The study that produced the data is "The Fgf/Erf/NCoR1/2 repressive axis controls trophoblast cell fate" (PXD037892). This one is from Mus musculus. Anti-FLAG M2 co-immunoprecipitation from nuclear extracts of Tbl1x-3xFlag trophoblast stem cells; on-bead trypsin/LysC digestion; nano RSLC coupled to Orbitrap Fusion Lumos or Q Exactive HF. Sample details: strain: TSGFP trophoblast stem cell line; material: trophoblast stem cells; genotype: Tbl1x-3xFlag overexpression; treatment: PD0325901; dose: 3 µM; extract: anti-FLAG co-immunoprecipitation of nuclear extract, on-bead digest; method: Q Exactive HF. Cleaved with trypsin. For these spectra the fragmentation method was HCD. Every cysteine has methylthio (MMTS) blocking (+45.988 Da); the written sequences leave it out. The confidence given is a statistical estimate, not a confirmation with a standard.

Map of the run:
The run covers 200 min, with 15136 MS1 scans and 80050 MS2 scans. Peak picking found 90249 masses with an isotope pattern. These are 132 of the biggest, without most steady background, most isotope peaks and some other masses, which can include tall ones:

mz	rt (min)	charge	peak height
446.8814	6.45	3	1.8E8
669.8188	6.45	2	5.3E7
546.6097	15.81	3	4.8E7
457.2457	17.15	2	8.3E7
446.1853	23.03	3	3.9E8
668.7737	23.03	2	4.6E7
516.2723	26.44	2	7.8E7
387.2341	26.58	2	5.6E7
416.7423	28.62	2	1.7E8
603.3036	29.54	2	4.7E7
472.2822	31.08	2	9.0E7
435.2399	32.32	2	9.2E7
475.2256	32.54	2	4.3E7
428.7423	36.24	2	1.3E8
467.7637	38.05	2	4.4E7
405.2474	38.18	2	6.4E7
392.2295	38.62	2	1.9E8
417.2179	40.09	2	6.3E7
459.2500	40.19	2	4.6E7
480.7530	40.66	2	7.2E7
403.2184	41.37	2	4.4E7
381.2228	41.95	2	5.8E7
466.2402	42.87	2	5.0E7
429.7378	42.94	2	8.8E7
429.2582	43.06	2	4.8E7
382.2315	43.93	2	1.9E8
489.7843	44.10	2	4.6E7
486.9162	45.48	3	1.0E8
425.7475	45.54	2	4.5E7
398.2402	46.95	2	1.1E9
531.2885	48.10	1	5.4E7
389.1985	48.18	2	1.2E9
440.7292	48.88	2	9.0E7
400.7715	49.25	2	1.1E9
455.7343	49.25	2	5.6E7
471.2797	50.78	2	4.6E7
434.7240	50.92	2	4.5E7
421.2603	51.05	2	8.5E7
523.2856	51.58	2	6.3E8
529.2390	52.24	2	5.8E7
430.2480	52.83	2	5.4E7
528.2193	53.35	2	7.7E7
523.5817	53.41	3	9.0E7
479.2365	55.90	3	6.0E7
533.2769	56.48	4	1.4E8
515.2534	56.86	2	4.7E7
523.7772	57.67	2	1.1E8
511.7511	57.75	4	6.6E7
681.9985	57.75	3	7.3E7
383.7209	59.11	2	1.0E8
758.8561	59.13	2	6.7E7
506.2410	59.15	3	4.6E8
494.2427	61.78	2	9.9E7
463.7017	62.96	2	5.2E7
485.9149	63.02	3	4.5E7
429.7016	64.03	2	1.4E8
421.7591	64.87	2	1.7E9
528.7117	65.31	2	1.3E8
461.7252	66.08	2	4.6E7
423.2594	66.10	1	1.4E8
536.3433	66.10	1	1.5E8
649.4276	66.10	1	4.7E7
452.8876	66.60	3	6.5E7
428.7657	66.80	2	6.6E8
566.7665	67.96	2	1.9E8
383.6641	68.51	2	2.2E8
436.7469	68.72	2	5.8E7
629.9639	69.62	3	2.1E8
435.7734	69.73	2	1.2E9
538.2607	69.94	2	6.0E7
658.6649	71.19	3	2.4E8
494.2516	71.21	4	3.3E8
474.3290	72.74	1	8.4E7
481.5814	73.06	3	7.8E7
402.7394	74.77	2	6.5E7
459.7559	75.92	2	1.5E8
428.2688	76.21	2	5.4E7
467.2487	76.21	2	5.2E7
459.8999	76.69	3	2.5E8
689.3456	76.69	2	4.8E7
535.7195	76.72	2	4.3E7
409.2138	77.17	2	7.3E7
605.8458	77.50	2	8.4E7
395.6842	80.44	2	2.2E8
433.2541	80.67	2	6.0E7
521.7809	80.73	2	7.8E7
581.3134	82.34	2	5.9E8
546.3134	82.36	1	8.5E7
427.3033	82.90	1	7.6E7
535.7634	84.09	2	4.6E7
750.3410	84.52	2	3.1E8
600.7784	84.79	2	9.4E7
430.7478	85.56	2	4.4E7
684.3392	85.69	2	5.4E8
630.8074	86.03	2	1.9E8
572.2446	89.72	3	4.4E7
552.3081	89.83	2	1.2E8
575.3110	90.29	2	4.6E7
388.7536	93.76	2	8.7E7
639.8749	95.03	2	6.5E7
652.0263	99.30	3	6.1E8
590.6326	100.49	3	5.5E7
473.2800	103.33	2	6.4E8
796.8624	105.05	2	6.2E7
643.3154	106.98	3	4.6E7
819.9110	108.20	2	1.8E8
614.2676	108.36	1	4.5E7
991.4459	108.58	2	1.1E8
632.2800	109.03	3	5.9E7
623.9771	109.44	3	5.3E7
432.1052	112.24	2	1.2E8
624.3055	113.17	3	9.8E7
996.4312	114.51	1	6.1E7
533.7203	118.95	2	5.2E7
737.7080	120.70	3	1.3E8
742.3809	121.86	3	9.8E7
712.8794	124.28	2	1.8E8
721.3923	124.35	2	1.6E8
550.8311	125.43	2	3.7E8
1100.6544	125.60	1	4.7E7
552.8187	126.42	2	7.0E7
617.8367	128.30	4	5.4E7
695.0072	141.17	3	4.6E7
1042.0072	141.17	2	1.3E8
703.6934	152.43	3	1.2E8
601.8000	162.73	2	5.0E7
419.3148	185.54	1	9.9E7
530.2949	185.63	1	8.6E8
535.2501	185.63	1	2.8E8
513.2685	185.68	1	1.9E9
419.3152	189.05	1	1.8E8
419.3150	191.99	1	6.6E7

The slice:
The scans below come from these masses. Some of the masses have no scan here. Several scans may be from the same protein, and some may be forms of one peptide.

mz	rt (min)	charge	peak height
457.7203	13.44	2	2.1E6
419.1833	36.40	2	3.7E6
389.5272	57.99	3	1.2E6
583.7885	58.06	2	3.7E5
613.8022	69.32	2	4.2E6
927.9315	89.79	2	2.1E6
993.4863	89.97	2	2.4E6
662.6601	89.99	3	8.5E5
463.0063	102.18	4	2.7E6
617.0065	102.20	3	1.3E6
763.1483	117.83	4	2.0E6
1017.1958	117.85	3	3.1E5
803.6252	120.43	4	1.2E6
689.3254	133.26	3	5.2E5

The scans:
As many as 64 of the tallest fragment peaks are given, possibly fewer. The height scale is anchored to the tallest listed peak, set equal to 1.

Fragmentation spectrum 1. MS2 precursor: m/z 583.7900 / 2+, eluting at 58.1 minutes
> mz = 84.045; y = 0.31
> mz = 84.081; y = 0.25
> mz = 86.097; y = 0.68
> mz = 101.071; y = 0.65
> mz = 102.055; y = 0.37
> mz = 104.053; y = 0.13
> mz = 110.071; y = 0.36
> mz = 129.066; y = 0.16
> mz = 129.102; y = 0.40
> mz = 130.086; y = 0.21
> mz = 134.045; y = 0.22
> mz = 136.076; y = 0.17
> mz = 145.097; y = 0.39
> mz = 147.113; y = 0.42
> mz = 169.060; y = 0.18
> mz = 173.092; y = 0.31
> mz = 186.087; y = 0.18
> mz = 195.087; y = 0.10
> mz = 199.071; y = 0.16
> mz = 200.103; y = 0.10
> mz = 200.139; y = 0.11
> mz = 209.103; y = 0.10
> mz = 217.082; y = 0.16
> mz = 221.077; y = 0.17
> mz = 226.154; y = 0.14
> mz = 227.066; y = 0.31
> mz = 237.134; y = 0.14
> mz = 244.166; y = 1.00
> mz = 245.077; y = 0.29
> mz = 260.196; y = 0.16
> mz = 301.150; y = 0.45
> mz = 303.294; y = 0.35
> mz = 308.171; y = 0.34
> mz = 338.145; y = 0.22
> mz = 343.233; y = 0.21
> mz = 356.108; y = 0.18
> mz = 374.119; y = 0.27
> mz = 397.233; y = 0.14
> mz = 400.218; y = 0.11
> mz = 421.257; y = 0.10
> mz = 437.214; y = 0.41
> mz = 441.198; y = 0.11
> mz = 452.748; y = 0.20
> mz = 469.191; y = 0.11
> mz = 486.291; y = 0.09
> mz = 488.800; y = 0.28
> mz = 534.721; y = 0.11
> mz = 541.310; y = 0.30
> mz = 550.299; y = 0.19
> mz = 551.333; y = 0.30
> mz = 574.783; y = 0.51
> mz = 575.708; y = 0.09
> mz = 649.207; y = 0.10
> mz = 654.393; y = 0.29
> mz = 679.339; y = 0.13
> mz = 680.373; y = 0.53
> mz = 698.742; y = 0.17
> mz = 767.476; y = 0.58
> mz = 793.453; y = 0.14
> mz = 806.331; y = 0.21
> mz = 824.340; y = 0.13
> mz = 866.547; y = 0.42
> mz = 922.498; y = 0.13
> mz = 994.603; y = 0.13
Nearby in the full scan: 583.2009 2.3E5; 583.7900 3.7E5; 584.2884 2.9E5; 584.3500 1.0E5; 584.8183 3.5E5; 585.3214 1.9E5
Fragment assignments: 147.113 [y1+]; 244.166 [y2+]; 343.233 [y3+]; 551.333 [y5+]; 680.373 [y6+]; 793.453 [y7+]; 397.233 [y7++]; 922.498 [y8+]; 245.077 [b2+]; 374.119 [b3+]; 824.340 [b7+]; 129.102 [y1-H2O+]; 130.086 [y1-NH3+]; 226.154 [y2-H2O+]; 452.748 [y8-H2O++]; 227.066 [b2-H2O+]; 356.108 [b3-H2O+]; 469.191 [b4-H2O+]; 806.331 [b7-H2O+]; 102.055 [a1+]; 217.082 [a2+]; 574.783 [prec-H2O++]; 209.103 [internal-AH]; 237.134 [internal-HV]; 308.171 [internal-AHV]; 338.145 [internal-EAH]; 437.214 [internal-EAHV]; 84.045 [immonium E-H2O]; 84.081 [immonium K-NH3]; 86.097 [immonium L/I]; 110.071 [immonium H]
Best match: EDEIEAHVPK
How sure: 0.99
Protein: Protein ELYS (Ahctf1, Q8CJF7)

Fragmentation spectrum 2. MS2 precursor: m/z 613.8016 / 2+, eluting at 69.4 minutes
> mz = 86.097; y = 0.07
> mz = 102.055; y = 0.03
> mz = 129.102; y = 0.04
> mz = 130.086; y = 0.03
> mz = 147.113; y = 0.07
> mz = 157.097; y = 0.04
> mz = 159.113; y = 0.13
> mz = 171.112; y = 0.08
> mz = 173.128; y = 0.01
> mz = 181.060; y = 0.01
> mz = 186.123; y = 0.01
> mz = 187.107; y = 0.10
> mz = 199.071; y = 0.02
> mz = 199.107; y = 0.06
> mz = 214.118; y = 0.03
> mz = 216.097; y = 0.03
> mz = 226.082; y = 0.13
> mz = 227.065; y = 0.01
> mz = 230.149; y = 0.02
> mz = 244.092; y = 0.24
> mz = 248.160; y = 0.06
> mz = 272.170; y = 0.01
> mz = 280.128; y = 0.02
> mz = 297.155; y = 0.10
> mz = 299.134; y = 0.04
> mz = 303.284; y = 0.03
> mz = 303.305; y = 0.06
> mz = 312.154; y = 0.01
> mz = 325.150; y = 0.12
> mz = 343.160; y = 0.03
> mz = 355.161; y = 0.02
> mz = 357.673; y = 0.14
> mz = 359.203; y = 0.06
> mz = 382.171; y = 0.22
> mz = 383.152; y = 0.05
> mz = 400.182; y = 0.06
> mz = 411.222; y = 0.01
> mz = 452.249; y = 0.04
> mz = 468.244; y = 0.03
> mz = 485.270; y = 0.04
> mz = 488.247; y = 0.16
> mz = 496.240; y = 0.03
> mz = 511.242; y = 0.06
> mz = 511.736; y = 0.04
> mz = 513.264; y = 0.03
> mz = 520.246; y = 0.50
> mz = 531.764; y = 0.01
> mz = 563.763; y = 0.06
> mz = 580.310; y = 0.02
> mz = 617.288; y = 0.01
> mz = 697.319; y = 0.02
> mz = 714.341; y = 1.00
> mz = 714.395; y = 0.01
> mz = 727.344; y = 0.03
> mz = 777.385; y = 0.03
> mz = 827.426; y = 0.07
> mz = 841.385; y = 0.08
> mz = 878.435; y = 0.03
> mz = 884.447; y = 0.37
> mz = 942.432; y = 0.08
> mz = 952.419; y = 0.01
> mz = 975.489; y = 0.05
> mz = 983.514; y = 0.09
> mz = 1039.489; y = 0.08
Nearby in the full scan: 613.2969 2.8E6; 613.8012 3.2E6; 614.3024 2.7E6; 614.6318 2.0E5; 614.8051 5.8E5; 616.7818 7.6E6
Fragment assignments: 272.170 [y2+]; 359.203 [y3+]; 488.247 [y4+]; 617.288 [y5+]; 714.341 [y6+]; 357.673 [y6++]; 827.426 [y7+]; 884.447 [y8+]; 983.514 [y9+]; 244.092 [b2+]; 343.160 [b3+]; 400.182 [b4+]; 513.264 [b5+]; 697.319 [y6-NH3+]; 226.082 [b2-H2O+]; 227.065 [b2-NH3+]; 325.150 [b3-H2O+]; 382.171 [b4-H2O+]; 383.152 [b4-NH3+]; 496.240 [b5-NH3+]; 102.055 [a1+]; 216.097 [a2+]; 485.270 [a5+]; 129.102 [internal-VG-CO]; 157.097 [internal-VG]; 171.112 [internal-GL]; 186.123 [internal-NV-CO]; 214.118 [internal-NV]; 86.097 [immonium L/I]
Best match: ENVGLPEESPR
How sure: 0.99
Protein: Protein ELYS (Ahctf1, Q8CJF7)

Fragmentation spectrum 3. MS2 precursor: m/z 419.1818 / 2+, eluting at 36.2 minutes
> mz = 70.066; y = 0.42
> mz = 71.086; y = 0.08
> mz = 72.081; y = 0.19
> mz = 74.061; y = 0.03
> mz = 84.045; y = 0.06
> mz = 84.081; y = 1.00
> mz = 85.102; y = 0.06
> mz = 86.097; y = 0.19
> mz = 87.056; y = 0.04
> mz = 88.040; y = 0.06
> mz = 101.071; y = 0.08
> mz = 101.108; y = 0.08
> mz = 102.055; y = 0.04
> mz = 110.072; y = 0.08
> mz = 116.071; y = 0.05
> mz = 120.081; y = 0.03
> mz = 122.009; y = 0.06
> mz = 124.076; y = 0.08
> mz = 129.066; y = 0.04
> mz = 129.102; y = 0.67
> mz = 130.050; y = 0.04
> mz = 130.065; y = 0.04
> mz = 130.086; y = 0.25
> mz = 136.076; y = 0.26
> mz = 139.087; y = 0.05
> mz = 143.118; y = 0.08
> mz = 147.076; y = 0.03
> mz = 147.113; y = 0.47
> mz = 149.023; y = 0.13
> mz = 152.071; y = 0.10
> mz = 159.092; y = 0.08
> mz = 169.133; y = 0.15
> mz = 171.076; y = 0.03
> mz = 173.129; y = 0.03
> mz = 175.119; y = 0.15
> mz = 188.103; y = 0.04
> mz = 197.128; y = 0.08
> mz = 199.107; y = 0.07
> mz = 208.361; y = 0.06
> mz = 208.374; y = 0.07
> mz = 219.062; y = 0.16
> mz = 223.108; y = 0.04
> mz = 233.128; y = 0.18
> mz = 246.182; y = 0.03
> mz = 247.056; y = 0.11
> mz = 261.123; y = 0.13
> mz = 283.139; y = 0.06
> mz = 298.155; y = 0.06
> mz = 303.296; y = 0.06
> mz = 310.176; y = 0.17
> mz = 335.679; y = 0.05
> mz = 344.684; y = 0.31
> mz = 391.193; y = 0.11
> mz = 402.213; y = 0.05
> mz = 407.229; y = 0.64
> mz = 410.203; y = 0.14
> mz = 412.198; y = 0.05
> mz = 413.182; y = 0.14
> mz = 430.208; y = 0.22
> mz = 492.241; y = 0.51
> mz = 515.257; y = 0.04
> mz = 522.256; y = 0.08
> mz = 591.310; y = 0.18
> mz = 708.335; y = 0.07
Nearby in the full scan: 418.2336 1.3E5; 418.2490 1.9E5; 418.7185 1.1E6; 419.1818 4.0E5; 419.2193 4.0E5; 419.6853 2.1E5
Fragment assignments: 175.119 [y1+]; 391.193 [y3+]; 492.241 [y4+]; 591.310 [y5+]; 344.684 [y6++]; 247.056 [b2+]; 335.679 [y6-H2O++]; 122.009 [a1+]; 219.062 [a2+]; 70.066 [immonium P]; 72.081 [immonium V]; 74.061 [immonium T]; 84.045 [immonium E-H2O]; 102.055 [immonium E]
Best match: CPVTSER
How sure: 0.98
Protein: Protein ELYS (Ahctf1, Q8CJF7)

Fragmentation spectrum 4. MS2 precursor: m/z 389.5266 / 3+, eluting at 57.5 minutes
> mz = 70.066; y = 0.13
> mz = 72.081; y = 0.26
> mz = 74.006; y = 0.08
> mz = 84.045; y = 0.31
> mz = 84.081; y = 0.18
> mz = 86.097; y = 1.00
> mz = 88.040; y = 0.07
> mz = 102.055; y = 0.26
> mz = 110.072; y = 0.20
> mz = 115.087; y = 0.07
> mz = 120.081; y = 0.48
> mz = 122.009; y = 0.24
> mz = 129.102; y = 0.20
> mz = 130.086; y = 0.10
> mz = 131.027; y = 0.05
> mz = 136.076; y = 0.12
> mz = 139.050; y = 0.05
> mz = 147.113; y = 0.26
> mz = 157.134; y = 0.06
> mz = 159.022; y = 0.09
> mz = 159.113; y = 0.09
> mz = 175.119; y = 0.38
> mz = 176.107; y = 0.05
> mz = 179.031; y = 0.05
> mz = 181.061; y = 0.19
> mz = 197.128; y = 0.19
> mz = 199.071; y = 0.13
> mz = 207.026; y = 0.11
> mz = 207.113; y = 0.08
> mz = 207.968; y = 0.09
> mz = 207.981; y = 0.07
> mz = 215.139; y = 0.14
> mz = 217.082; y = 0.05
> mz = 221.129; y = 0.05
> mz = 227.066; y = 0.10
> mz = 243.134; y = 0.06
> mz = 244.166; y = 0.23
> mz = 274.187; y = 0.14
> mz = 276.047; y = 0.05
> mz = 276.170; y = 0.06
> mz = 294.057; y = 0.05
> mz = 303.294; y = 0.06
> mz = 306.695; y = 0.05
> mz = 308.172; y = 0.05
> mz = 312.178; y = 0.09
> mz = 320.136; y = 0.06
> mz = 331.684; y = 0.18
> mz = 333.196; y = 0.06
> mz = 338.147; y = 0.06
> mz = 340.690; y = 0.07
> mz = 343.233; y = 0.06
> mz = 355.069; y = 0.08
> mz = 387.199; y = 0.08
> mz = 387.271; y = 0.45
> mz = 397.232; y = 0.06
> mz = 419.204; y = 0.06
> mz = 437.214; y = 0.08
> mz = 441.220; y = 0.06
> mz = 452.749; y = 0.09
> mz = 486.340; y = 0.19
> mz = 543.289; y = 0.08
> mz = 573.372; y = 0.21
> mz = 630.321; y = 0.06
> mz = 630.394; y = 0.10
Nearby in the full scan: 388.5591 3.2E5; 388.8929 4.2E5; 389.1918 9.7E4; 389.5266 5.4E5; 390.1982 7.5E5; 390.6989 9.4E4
The same neutral mass as scan 1, in a different charge state. Recurring here: that scan's y1+, y2+, y3+ and y7++.
Fragment assignments: 147.113 [y1+]; 244.166 [y2+]; 343.233 [y3+]; 276.170 [y5++]; 340.690 [y6++]; 397.232 [y7++]; 308.172 [y8+++]; 129.102 [y1-H2O+]; 130.086 [y1-NH3+]; 331.684 [y6-H2O++]; 452.749 [y8-H2O++]; 227.066 [b2-H2O+]; 102.055 [a1+]; 217.082 [a2+]; 320.136 [internal-EAH-H2O]; 338.147 [internal-EAH]; 437.214 [internal-EAHV]; 70.066 [immonium P]; 72.081 [immonium V]; 84.045 [immonium E-H2O]; 84.081 [immonium K-NH3]; 86.097 [immonium L/I]; 88.040 [immonium D]; 110.072 [immonium H]
Best match: EDEIEAHVPK
How sure: 0.99
Protein: Protein ELYS (Ahctf1, Q8CJF7)

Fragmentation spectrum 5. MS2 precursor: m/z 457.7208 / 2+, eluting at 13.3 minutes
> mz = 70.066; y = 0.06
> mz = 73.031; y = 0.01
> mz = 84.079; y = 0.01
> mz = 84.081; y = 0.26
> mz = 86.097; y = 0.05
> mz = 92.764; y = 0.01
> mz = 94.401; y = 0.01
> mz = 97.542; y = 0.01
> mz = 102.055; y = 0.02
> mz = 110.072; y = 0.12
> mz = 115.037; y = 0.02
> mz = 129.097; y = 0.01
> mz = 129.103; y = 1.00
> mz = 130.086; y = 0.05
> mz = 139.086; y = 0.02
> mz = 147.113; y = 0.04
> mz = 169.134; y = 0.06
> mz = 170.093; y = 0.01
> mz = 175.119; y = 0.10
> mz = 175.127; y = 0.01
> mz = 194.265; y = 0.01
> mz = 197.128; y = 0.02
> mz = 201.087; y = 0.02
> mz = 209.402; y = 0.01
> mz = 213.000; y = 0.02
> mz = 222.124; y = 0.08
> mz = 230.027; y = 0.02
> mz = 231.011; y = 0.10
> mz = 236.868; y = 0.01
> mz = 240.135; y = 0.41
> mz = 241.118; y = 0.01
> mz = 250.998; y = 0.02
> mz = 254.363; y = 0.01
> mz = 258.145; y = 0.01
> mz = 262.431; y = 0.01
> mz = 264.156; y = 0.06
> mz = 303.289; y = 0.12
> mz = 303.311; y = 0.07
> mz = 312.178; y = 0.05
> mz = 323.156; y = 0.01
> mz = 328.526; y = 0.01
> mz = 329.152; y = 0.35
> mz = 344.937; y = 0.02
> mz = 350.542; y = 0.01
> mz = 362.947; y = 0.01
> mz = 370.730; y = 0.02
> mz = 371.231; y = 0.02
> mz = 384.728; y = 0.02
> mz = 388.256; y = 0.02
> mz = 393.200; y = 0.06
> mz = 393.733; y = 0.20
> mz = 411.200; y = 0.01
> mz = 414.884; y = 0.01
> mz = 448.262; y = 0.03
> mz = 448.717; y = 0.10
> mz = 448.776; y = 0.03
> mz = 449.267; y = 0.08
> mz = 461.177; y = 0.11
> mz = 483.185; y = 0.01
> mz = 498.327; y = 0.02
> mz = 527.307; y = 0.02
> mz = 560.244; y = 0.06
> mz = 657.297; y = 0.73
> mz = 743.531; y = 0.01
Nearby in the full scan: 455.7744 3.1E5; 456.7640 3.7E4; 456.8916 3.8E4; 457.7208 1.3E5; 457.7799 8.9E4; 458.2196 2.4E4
Fragment assignments: 175.119 [y1+]; 312.178 [y2+]; 461.177 [y3+]; 560.244 [y4+]; 657.297 [y5+]; 329.152 [y5++]; 393.200 [y6++]; 258.145 [b2+]; 240.135 [b2-H2O+]; 241.118 [b2-NH3+]; 102.055 [a1+]; 448.717 [prec-H2O++]; 169.134 [internal-PV-CO]; 197.128 [internal-PV]; 483.185 [internal-PVCH]; 70.066 [immonium P]; 84.081 [immonium K-NH3]; 110.072 [immonium H]
Best match: EKPVCHR
How sure: 0.99
Protein: Protein ELYS (Ahctf1, Q8CJF7)

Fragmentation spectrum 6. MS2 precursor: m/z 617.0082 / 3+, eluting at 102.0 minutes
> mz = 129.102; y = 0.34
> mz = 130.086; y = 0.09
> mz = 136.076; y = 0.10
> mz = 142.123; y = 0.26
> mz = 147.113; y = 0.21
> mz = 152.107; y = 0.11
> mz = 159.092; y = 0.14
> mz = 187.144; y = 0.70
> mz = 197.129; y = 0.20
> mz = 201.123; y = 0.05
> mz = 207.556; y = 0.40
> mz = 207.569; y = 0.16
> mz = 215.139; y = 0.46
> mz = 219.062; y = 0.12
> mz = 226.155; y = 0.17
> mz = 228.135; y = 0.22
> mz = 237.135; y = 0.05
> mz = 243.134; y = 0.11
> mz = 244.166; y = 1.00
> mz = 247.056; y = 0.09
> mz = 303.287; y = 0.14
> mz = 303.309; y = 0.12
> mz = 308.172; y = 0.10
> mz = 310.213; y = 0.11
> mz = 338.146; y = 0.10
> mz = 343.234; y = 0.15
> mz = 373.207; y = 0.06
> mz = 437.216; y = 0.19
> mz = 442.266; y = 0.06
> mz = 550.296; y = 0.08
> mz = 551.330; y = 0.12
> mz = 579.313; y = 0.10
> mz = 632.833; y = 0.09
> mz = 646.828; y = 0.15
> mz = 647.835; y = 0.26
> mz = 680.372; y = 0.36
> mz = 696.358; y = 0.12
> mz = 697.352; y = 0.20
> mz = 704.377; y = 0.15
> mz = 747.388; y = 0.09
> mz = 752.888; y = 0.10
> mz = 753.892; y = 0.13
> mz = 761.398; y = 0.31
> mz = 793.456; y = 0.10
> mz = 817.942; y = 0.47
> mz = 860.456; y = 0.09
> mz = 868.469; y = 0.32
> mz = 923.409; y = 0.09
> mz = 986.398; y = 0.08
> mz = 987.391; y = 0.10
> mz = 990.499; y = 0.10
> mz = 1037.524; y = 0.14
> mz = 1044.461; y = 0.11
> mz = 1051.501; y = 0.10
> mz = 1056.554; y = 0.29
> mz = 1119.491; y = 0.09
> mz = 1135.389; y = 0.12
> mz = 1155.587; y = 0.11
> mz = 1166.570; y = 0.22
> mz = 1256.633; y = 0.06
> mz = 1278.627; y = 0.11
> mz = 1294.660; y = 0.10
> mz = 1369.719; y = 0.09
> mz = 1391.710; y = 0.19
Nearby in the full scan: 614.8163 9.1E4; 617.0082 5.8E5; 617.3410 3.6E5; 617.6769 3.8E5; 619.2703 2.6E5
Relative to scan 1, the neutral mass is about 682.44 Da heavier. The peaks in common include that scan's y1+, y2+, y3+, y5+, y6+ and y7+. Moved by the same mass: that scan's b3+ to 1056.554 (b9+ here).
Fragment assignments: 147.113 [y1+]; 244.166 [y2+]; 343.234 [y3+]; 551.330 [y5+]; 680.372 [y6+]; 793.456 [y7+]; 1037.524 [y9+]; 1166.570 [y10+]; 1294.660 [y11+]; 647.835 [y11++]; 704.377 [y12++]; 761.398 [y13++]; 817.942 [y14++]; 868.469 [y15++]; 579.313 [y15+++]; 215.139 [b2+]; 442.266 [b4+]; 1056.554 [b9+]; 1369.719 [b12+]; 753.892 [b13++]; 129.102 [y1-H2O+]; 130.086 [y1-NH3+]; 226.155 [y2-H2O+]; 752.888 [y13-NH3++]; 197.129 [b2-H2O+]; 310.213 [b3-H2O+]; 187.144 [a2+]; 228.135 [internal-LN]; 237.135 [internal-HV]; 243.134 [internal-EI]; 308.172 [internal-AHV]; 338.146 [internal-EAH]; 437.216 [internal-EAHV]
Best match: LTLNLKEDEIEAHVPK
How sure: 0.99
Protein: Protein ELYS (Ahctf1, Q8CJF7)

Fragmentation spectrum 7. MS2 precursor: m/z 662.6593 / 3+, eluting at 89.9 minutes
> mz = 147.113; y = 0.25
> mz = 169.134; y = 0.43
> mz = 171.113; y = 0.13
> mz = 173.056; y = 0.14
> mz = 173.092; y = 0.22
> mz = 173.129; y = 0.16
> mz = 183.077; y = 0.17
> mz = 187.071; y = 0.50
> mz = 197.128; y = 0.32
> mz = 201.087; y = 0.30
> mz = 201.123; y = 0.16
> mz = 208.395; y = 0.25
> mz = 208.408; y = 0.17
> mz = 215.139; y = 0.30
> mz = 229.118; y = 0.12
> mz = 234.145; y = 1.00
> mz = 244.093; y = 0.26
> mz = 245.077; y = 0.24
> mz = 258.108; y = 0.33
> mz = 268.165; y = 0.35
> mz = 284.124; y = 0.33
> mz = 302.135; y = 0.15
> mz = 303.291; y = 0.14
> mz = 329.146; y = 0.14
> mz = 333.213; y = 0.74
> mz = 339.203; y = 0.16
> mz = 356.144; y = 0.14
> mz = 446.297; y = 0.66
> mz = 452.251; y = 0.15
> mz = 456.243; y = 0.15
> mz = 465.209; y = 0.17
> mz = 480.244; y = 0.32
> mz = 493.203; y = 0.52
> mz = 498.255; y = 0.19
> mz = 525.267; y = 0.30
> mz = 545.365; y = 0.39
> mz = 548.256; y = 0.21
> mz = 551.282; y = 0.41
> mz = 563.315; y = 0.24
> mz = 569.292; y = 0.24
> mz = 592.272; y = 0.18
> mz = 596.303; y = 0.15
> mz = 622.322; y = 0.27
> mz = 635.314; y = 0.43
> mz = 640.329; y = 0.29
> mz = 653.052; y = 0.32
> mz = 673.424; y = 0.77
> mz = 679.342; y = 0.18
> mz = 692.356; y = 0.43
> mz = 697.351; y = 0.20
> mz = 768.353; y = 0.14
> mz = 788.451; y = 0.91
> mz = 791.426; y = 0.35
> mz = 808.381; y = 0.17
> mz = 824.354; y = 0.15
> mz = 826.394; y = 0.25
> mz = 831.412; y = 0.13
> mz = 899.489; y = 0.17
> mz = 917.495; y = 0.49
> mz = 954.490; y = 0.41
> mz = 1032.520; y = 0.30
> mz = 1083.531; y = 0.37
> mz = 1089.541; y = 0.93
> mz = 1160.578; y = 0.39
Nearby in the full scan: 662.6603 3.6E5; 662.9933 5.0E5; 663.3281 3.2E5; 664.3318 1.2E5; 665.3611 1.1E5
Fragment assignments: 147.113 [y1+]; 234.145 [y2+]; 333.213 [y3+]; 446.297 [y4+]; 545.365 [y5+]; 673.424 [y7+]; 788.451 [y8+]; 917.495 [y9+]; 1032.520 [y10+]; 1089.541 [y11+]; 1160.578 [y12+]; 201.087 [b2+]; 302.135 [b3+]; 498.255 [b5+]; 569.292 [b6+]; 640.329 [b7+]; 697.351 [b8+]; 826.394 [b9+]; 215.139 [y4-NH3++]; 899.489 [y9-H2O+]; 183.077 [b2-H2O+]; 284.124 [b3-H2O+]; 480.244 [b5-H2O+]; 551.282 [b6-H2O+]; 622.322 [b7-H2O+]; 679.342 [b8-H2O+]; 808.381 [b9-H2O+]; 173.092 [a2+]; 169.134 [internal-PV-CO]; 171.113 [internal-VA]; 173.056 [internal-GD]; 187.071 [internal-GE]; 197.128 [internal-PV]; 244.093 [internal-AGD]; 245.077 [internal-DE]; 258.108 [internal-AGE]; 268.165 [internal-PVA]; 329.146 [internal-AAGE]; 339.203 [internal-PVAA]; 525.267 [internal-PVAAGE]
Best match: EATPVAAGEAGDEDGAVIVSK
How sure: 0.99
Protein: Protein ELYS (Ahctf1, Q8CJF7)

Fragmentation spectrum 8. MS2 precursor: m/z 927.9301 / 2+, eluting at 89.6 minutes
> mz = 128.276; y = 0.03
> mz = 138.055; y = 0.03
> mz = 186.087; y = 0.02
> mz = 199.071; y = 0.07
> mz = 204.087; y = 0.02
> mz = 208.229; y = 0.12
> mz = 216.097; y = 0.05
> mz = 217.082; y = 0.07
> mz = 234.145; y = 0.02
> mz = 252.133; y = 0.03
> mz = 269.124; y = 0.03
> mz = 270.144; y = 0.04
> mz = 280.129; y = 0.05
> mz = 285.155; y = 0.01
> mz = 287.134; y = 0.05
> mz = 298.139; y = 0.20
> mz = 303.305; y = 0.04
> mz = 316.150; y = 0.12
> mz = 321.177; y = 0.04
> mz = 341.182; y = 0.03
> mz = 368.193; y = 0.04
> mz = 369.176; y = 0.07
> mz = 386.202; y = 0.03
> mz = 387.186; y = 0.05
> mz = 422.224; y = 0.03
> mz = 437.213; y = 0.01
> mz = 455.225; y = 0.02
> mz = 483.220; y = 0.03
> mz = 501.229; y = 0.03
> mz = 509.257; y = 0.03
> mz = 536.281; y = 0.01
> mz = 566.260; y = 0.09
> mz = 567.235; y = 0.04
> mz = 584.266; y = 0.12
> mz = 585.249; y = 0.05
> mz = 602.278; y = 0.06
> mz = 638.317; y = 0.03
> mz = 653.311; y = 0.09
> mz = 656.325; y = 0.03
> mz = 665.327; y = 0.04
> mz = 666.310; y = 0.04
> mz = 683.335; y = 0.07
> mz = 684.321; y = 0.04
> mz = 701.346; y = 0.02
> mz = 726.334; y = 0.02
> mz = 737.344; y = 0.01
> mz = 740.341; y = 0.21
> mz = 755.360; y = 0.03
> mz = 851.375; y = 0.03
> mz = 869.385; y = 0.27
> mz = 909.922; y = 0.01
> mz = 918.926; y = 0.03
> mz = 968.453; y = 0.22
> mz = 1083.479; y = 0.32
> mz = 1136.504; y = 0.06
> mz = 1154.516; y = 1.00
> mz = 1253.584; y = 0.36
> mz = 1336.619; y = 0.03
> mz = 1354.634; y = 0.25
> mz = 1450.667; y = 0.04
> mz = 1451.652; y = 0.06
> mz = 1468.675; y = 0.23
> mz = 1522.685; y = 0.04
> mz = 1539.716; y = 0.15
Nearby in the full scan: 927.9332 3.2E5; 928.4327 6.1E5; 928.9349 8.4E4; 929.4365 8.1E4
Fragment assignments: 234.145 [y2+]; 321.177 [y3+]; 422.224 [y4+]; 509.257 [y5+]; 653.311 [y7+]; 740.341 [y8+]; 869.385 [y9+]; 968.453 [y10+]; 1083.479 [y11+]; 1154.516 [y12+]; 1253.584 [y13+]; 1354.634 [y14+]; 1468.675 [y15+]; 1539.716 [y16+]; 217.082 [b2+]; 316.150 [b3+]; 387.186 [b4+]; 501.229 [b5+]; 602.278 [b6+]; 701.346 [b7+]; 851.375 [y9-H2O+]; 1136.504 [y12-H2O+]; 1336.619 [y14-H2O+]; 1450.667 [y15-H2O+]; 1451.652 [y15-NH3+]; 726.334 [y15-NH3++]; 1522.685 [y16-NH3+]; 199.071 [b2-H2O+]; 298.139 [b3-H2O+]; 369.176 [b4-H2O+]; 483.220 [b5-H2O+]; 584.266 [b6-H2O+]; 585.249 [b6-NH3+]; 683.335 [b7-H2O+]; 684.321 [b7-NH3+]; 755.360 [b8-NH3+]; 918.926 [prec-H2O++]; 186.087 [internal-AN]; 216.097 [internal-NT]; 269.124 [internal-ANT-H2O]; 285.155 [internal-VAN]; 287.134 [internal-ANT]; 386.202 [internal-VANT]
Best match: ESVANTVADVESSGSTSSK
How sure: 0.99
Protein: Protein ELYS (Ahctf1, Q8CJF7)

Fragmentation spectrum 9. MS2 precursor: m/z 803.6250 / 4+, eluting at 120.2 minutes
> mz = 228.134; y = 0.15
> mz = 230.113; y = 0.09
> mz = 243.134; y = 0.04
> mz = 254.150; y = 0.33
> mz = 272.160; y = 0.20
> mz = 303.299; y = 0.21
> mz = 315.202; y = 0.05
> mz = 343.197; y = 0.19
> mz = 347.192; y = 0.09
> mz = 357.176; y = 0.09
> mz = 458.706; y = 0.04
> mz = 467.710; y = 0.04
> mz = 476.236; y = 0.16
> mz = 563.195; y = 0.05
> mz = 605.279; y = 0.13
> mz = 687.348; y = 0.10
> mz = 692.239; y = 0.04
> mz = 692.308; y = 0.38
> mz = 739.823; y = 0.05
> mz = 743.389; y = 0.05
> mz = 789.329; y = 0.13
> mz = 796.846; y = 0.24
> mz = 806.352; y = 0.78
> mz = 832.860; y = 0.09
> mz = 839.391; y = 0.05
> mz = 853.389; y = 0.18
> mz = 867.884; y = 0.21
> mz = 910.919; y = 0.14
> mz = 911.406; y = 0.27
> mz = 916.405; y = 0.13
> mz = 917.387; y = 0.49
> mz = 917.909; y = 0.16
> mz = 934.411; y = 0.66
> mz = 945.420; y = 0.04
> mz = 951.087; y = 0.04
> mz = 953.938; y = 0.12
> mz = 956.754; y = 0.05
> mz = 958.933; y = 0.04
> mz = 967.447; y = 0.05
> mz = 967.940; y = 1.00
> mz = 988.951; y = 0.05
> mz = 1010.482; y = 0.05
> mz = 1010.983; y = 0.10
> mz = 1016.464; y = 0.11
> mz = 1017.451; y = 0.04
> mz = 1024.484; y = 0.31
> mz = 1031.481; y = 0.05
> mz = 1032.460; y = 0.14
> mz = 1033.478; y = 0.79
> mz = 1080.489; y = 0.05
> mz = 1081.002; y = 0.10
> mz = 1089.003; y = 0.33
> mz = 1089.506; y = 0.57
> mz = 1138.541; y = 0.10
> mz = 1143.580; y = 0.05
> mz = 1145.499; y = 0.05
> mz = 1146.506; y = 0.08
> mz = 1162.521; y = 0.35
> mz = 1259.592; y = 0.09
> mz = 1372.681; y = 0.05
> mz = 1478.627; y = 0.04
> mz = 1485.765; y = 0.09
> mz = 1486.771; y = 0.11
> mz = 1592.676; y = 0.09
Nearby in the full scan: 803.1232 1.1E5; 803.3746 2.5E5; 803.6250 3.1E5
Fragment assignments: 347.192 [y3+]; 476.236 [y4+]; 605.279 [y5+]; 692.308 [y6+]; 806.352 [y7+]; 934.411 [y8+]; 467.710 [y8++]; 1033.478 [y9+]; 1162.521 [y10+]; 272.160 [b3+]; 343.197 [b4+]; 1259.592 [b12+]; 1372.681 [b13+]; 1485.765 [b14+]; 743.389 [b14++]; 910.919 [b17++]; 967.940 [b18++]; 1024.484 [b19++]; 1089.003 [b20++]; 1138.541 [b21++]; 789.329 [y7-NH3+]; 916.405 [y8-H2O+]; 917.387 [y8-NH3+]; 458.706 [y8-H2O++]; 1145.499 [y10-NH3+]; 254.150 [b3-H2O+]; 958.933 [b18-H2O++]; 1080.489 [b20-NH3++]; 315.202 [a4+]; 228.134 [internal-NL]; 230.113 [internal-SAA]; 243.134 [internal-EI]; 357.176 [internal-ENL]; 1089.506 [b20++ 13C]; 1146.506 [y10-NH3+ 13C]; 1486.771 [b14+ 13C]
Best match: ISAAPSDTHEIHLIGCENLEVQNSEEEAK as its M+2 isotope
How sure: 0.99
Protein: Protein ELYS (Ahctf1, Q8CJF7)

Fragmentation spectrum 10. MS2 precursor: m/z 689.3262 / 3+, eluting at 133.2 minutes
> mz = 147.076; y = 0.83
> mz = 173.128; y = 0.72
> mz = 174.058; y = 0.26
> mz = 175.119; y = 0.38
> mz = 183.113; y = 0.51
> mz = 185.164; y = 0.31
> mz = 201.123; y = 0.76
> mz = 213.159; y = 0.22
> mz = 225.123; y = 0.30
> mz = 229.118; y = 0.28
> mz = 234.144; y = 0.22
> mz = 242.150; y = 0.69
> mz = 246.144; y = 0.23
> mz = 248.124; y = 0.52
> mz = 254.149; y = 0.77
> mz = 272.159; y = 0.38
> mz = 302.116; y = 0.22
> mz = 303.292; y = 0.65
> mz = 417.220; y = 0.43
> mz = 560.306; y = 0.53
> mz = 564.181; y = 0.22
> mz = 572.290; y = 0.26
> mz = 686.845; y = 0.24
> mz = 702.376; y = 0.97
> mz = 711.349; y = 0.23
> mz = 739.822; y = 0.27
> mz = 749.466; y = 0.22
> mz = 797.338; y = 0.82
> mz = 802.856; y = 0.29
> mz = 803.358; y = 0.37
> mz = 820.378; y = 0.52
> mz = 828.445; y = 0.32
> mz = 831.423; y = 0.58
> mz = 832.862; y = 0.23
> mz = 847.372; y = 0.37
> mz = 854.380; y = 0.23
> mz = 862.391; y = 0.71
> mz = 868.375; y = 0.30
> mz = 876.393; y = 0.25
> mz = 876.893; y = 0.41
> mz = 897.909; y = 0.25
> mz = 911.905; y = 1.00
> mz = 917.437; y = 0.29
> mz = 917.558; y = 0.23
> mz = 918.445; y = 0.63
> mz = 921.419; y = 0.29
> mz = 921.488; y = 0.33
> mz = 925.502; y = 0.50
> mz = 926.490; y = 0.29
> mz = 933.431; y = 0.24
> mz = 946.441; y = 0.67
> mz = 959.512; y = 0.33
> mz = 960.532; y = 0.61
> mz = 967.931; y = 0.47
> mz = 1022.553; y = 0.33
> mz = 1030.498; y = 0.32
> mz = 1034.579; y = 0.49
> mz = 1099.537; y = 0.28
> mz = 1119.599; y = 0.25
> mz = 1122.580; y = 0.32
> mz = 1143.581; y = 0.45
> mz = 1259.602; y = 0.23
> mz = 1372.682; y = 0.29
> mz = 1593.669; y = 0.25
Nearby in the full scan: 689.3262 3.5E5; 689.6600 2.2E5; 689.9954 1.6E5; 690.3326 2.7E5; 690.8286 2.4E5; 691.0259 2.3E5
Fragment assignments: 246.144 [y2+]; 862.391 [y15++]; 897.909 [y16++]; 933.431 [y17++]; 201.123 [b2+]; 272.159 [b3+]; 1259.602 [b12+]; 1372.682 [b13+]; 686.845 [b13++]; 967.931 [b18++]; 229.118 [y2-NH3+]; 564.181 [y5-NH3+]; 183.113 [b2-H2O+]; 254.149 [b3-H2O+]; 173.128 [a2+]
Best match: ISAAPSDTHEIHLIGCENL
How sure: 0.90
Protein: Protein ELYS (Ahctf1, Q8CJF7)

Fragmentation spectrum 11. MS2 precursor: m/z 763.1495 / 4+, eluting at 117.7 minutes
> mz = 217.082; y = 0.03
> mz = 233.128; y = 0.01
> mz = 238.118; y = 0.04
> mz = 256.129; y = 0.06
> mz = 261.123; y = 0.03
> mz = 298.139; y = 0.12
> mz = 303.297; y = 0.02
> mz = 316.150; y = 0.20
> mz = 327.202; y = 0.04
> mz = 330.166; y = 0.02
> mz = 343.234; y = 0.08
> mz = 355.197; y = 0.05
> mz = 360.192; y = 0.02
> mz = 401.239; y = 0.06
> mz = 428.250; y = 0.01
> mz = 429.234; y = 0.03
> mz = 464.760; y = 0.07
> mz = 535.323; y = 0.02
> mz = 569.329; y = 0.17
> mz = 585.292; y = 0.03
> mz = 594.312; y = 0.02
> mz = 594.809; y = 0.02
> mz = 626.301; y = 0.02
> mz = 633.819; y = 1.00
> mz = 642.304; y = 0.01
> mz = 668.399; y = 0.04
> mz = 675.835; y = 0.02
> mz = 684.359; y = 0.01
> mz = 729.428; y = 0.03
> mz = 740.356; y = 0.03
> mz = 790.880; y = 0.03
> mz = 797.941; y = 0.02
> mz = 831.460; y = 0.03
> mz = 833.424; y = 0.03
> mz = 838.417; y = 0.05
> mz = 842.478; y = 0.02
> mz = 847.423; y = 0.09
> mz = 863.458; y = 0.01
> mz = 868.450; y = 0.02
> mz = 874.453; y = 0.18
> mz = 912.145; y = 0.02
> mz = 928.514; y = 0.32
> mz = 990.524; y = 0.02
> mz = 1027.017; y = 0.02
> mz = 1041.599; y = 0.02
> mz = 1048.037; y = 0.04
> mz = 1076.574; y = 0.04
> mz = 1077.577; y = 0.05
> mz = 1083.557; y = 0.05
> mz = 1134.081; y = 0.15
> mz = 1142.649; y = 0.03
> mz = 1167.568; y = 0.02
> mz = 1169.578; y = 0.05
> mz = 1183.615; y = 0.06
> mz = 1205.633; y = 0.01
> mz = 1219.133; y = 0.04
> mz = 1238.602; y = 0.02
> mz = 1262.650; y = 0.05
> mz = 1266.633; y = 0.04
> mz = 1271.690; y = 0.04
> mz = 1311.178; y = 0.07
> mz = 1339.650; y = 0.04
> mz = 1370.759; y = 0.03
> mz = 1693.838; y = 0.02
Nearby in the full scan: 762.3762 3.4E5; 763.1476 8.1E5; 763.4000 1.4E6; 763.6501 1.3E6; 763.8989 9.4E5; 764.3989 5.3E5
Fragment assignments: 343.234 [y3+]; 569.329 [y5+]; 668.399 [y6+]; 831.460 [y7+]; 928.514 [y8+]; 464.760 [y8++]; 1041.599 [y9+]; 1142.649 [y10+]; 1271.690 [y11+]; 1370.759 [y12+]; 990.524 [y17++]; 1048.037 [y18++]; 1083.557 [y19++]; 1134.081 [y20++]; 1183.615 [y21++]; 1219.133 [y22++]; 1262.650 [y23++]; 1311.178 [y24++]; 874.453 [y24+++]; 912.145 [y25+++]; 316.150 [b3+]; 429.234 [b4+]; 684.359 [b7+]; 298.139 [b3-H2O+]; 401.239 [a4+]; 217.082 [internal-TD]; 233.128 [internal-PY-CO]; 238.118 [internal-PSA-H2O]; 256.129 [internal-PSA]; 261.123 [internal-PY]; 330.166 [internal-TDL]; 355.197 [internal-PSAV]; 360.192 [internal-PYV]
Best match: VTDLPSAVTADQESHKVETLPYVPEPVK
How sure: 0.99
Protein: Protein ELYS (Ahctf1, Q8CJF7)

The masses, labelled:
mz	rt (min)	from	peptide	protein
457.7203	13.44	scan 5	EKPVCHR	Ahctf1
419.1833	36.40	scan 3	CPVTSER	Ahctf1
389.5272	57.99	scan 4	EDEIEAHVPK	Ahctf1
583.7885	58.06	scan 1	EDEIEAHVPK	Ahctf1
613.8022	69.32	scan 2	ENVGLPEESPR	Ahctf1
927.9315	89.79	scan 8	ESVANTVADVESSGSTSSK	Ahctf1
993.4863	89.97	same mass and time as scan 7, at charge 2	EATPVAAGEAGDEDGAVIVSK	Ahctf1
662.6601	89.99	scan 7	EATPVAAGEAGDEDGAVIVSK	Ahctf1
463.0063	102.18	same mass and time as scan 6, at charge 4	LTLNLKEDEIEAHVPK	Ahctf1
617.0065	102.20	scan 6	LTLNLKEDEIEAHVPK	Ahctf1
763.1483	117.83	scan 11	VTDLPSAVTADQESHKVETLPYVPEPVK	Ahctf1
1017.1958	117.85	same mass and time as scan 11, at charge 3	VTDLPSAVTADQESHKVETLPYVPEPVK	Ahctf1
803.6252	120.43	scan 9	ISAAPSDTHEIHLIGCENLEVQNSEEEAK as its M+2 isotope	Ahctf1
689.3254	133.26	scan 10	ISAAPSDTHEIHLIGCENL	Ahctf1

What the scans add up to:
- Scans 1, 2, 3, 4, 5, 6, 7, 8, 9, 10 and 11: 10 peptides of Protein ELYS (Ahctf1, Q8CJF7). These scans cover residues 1452-1477, 1483-1538, 1620-1626, 1634-1661 and 1679-1699 of its 2243 residues.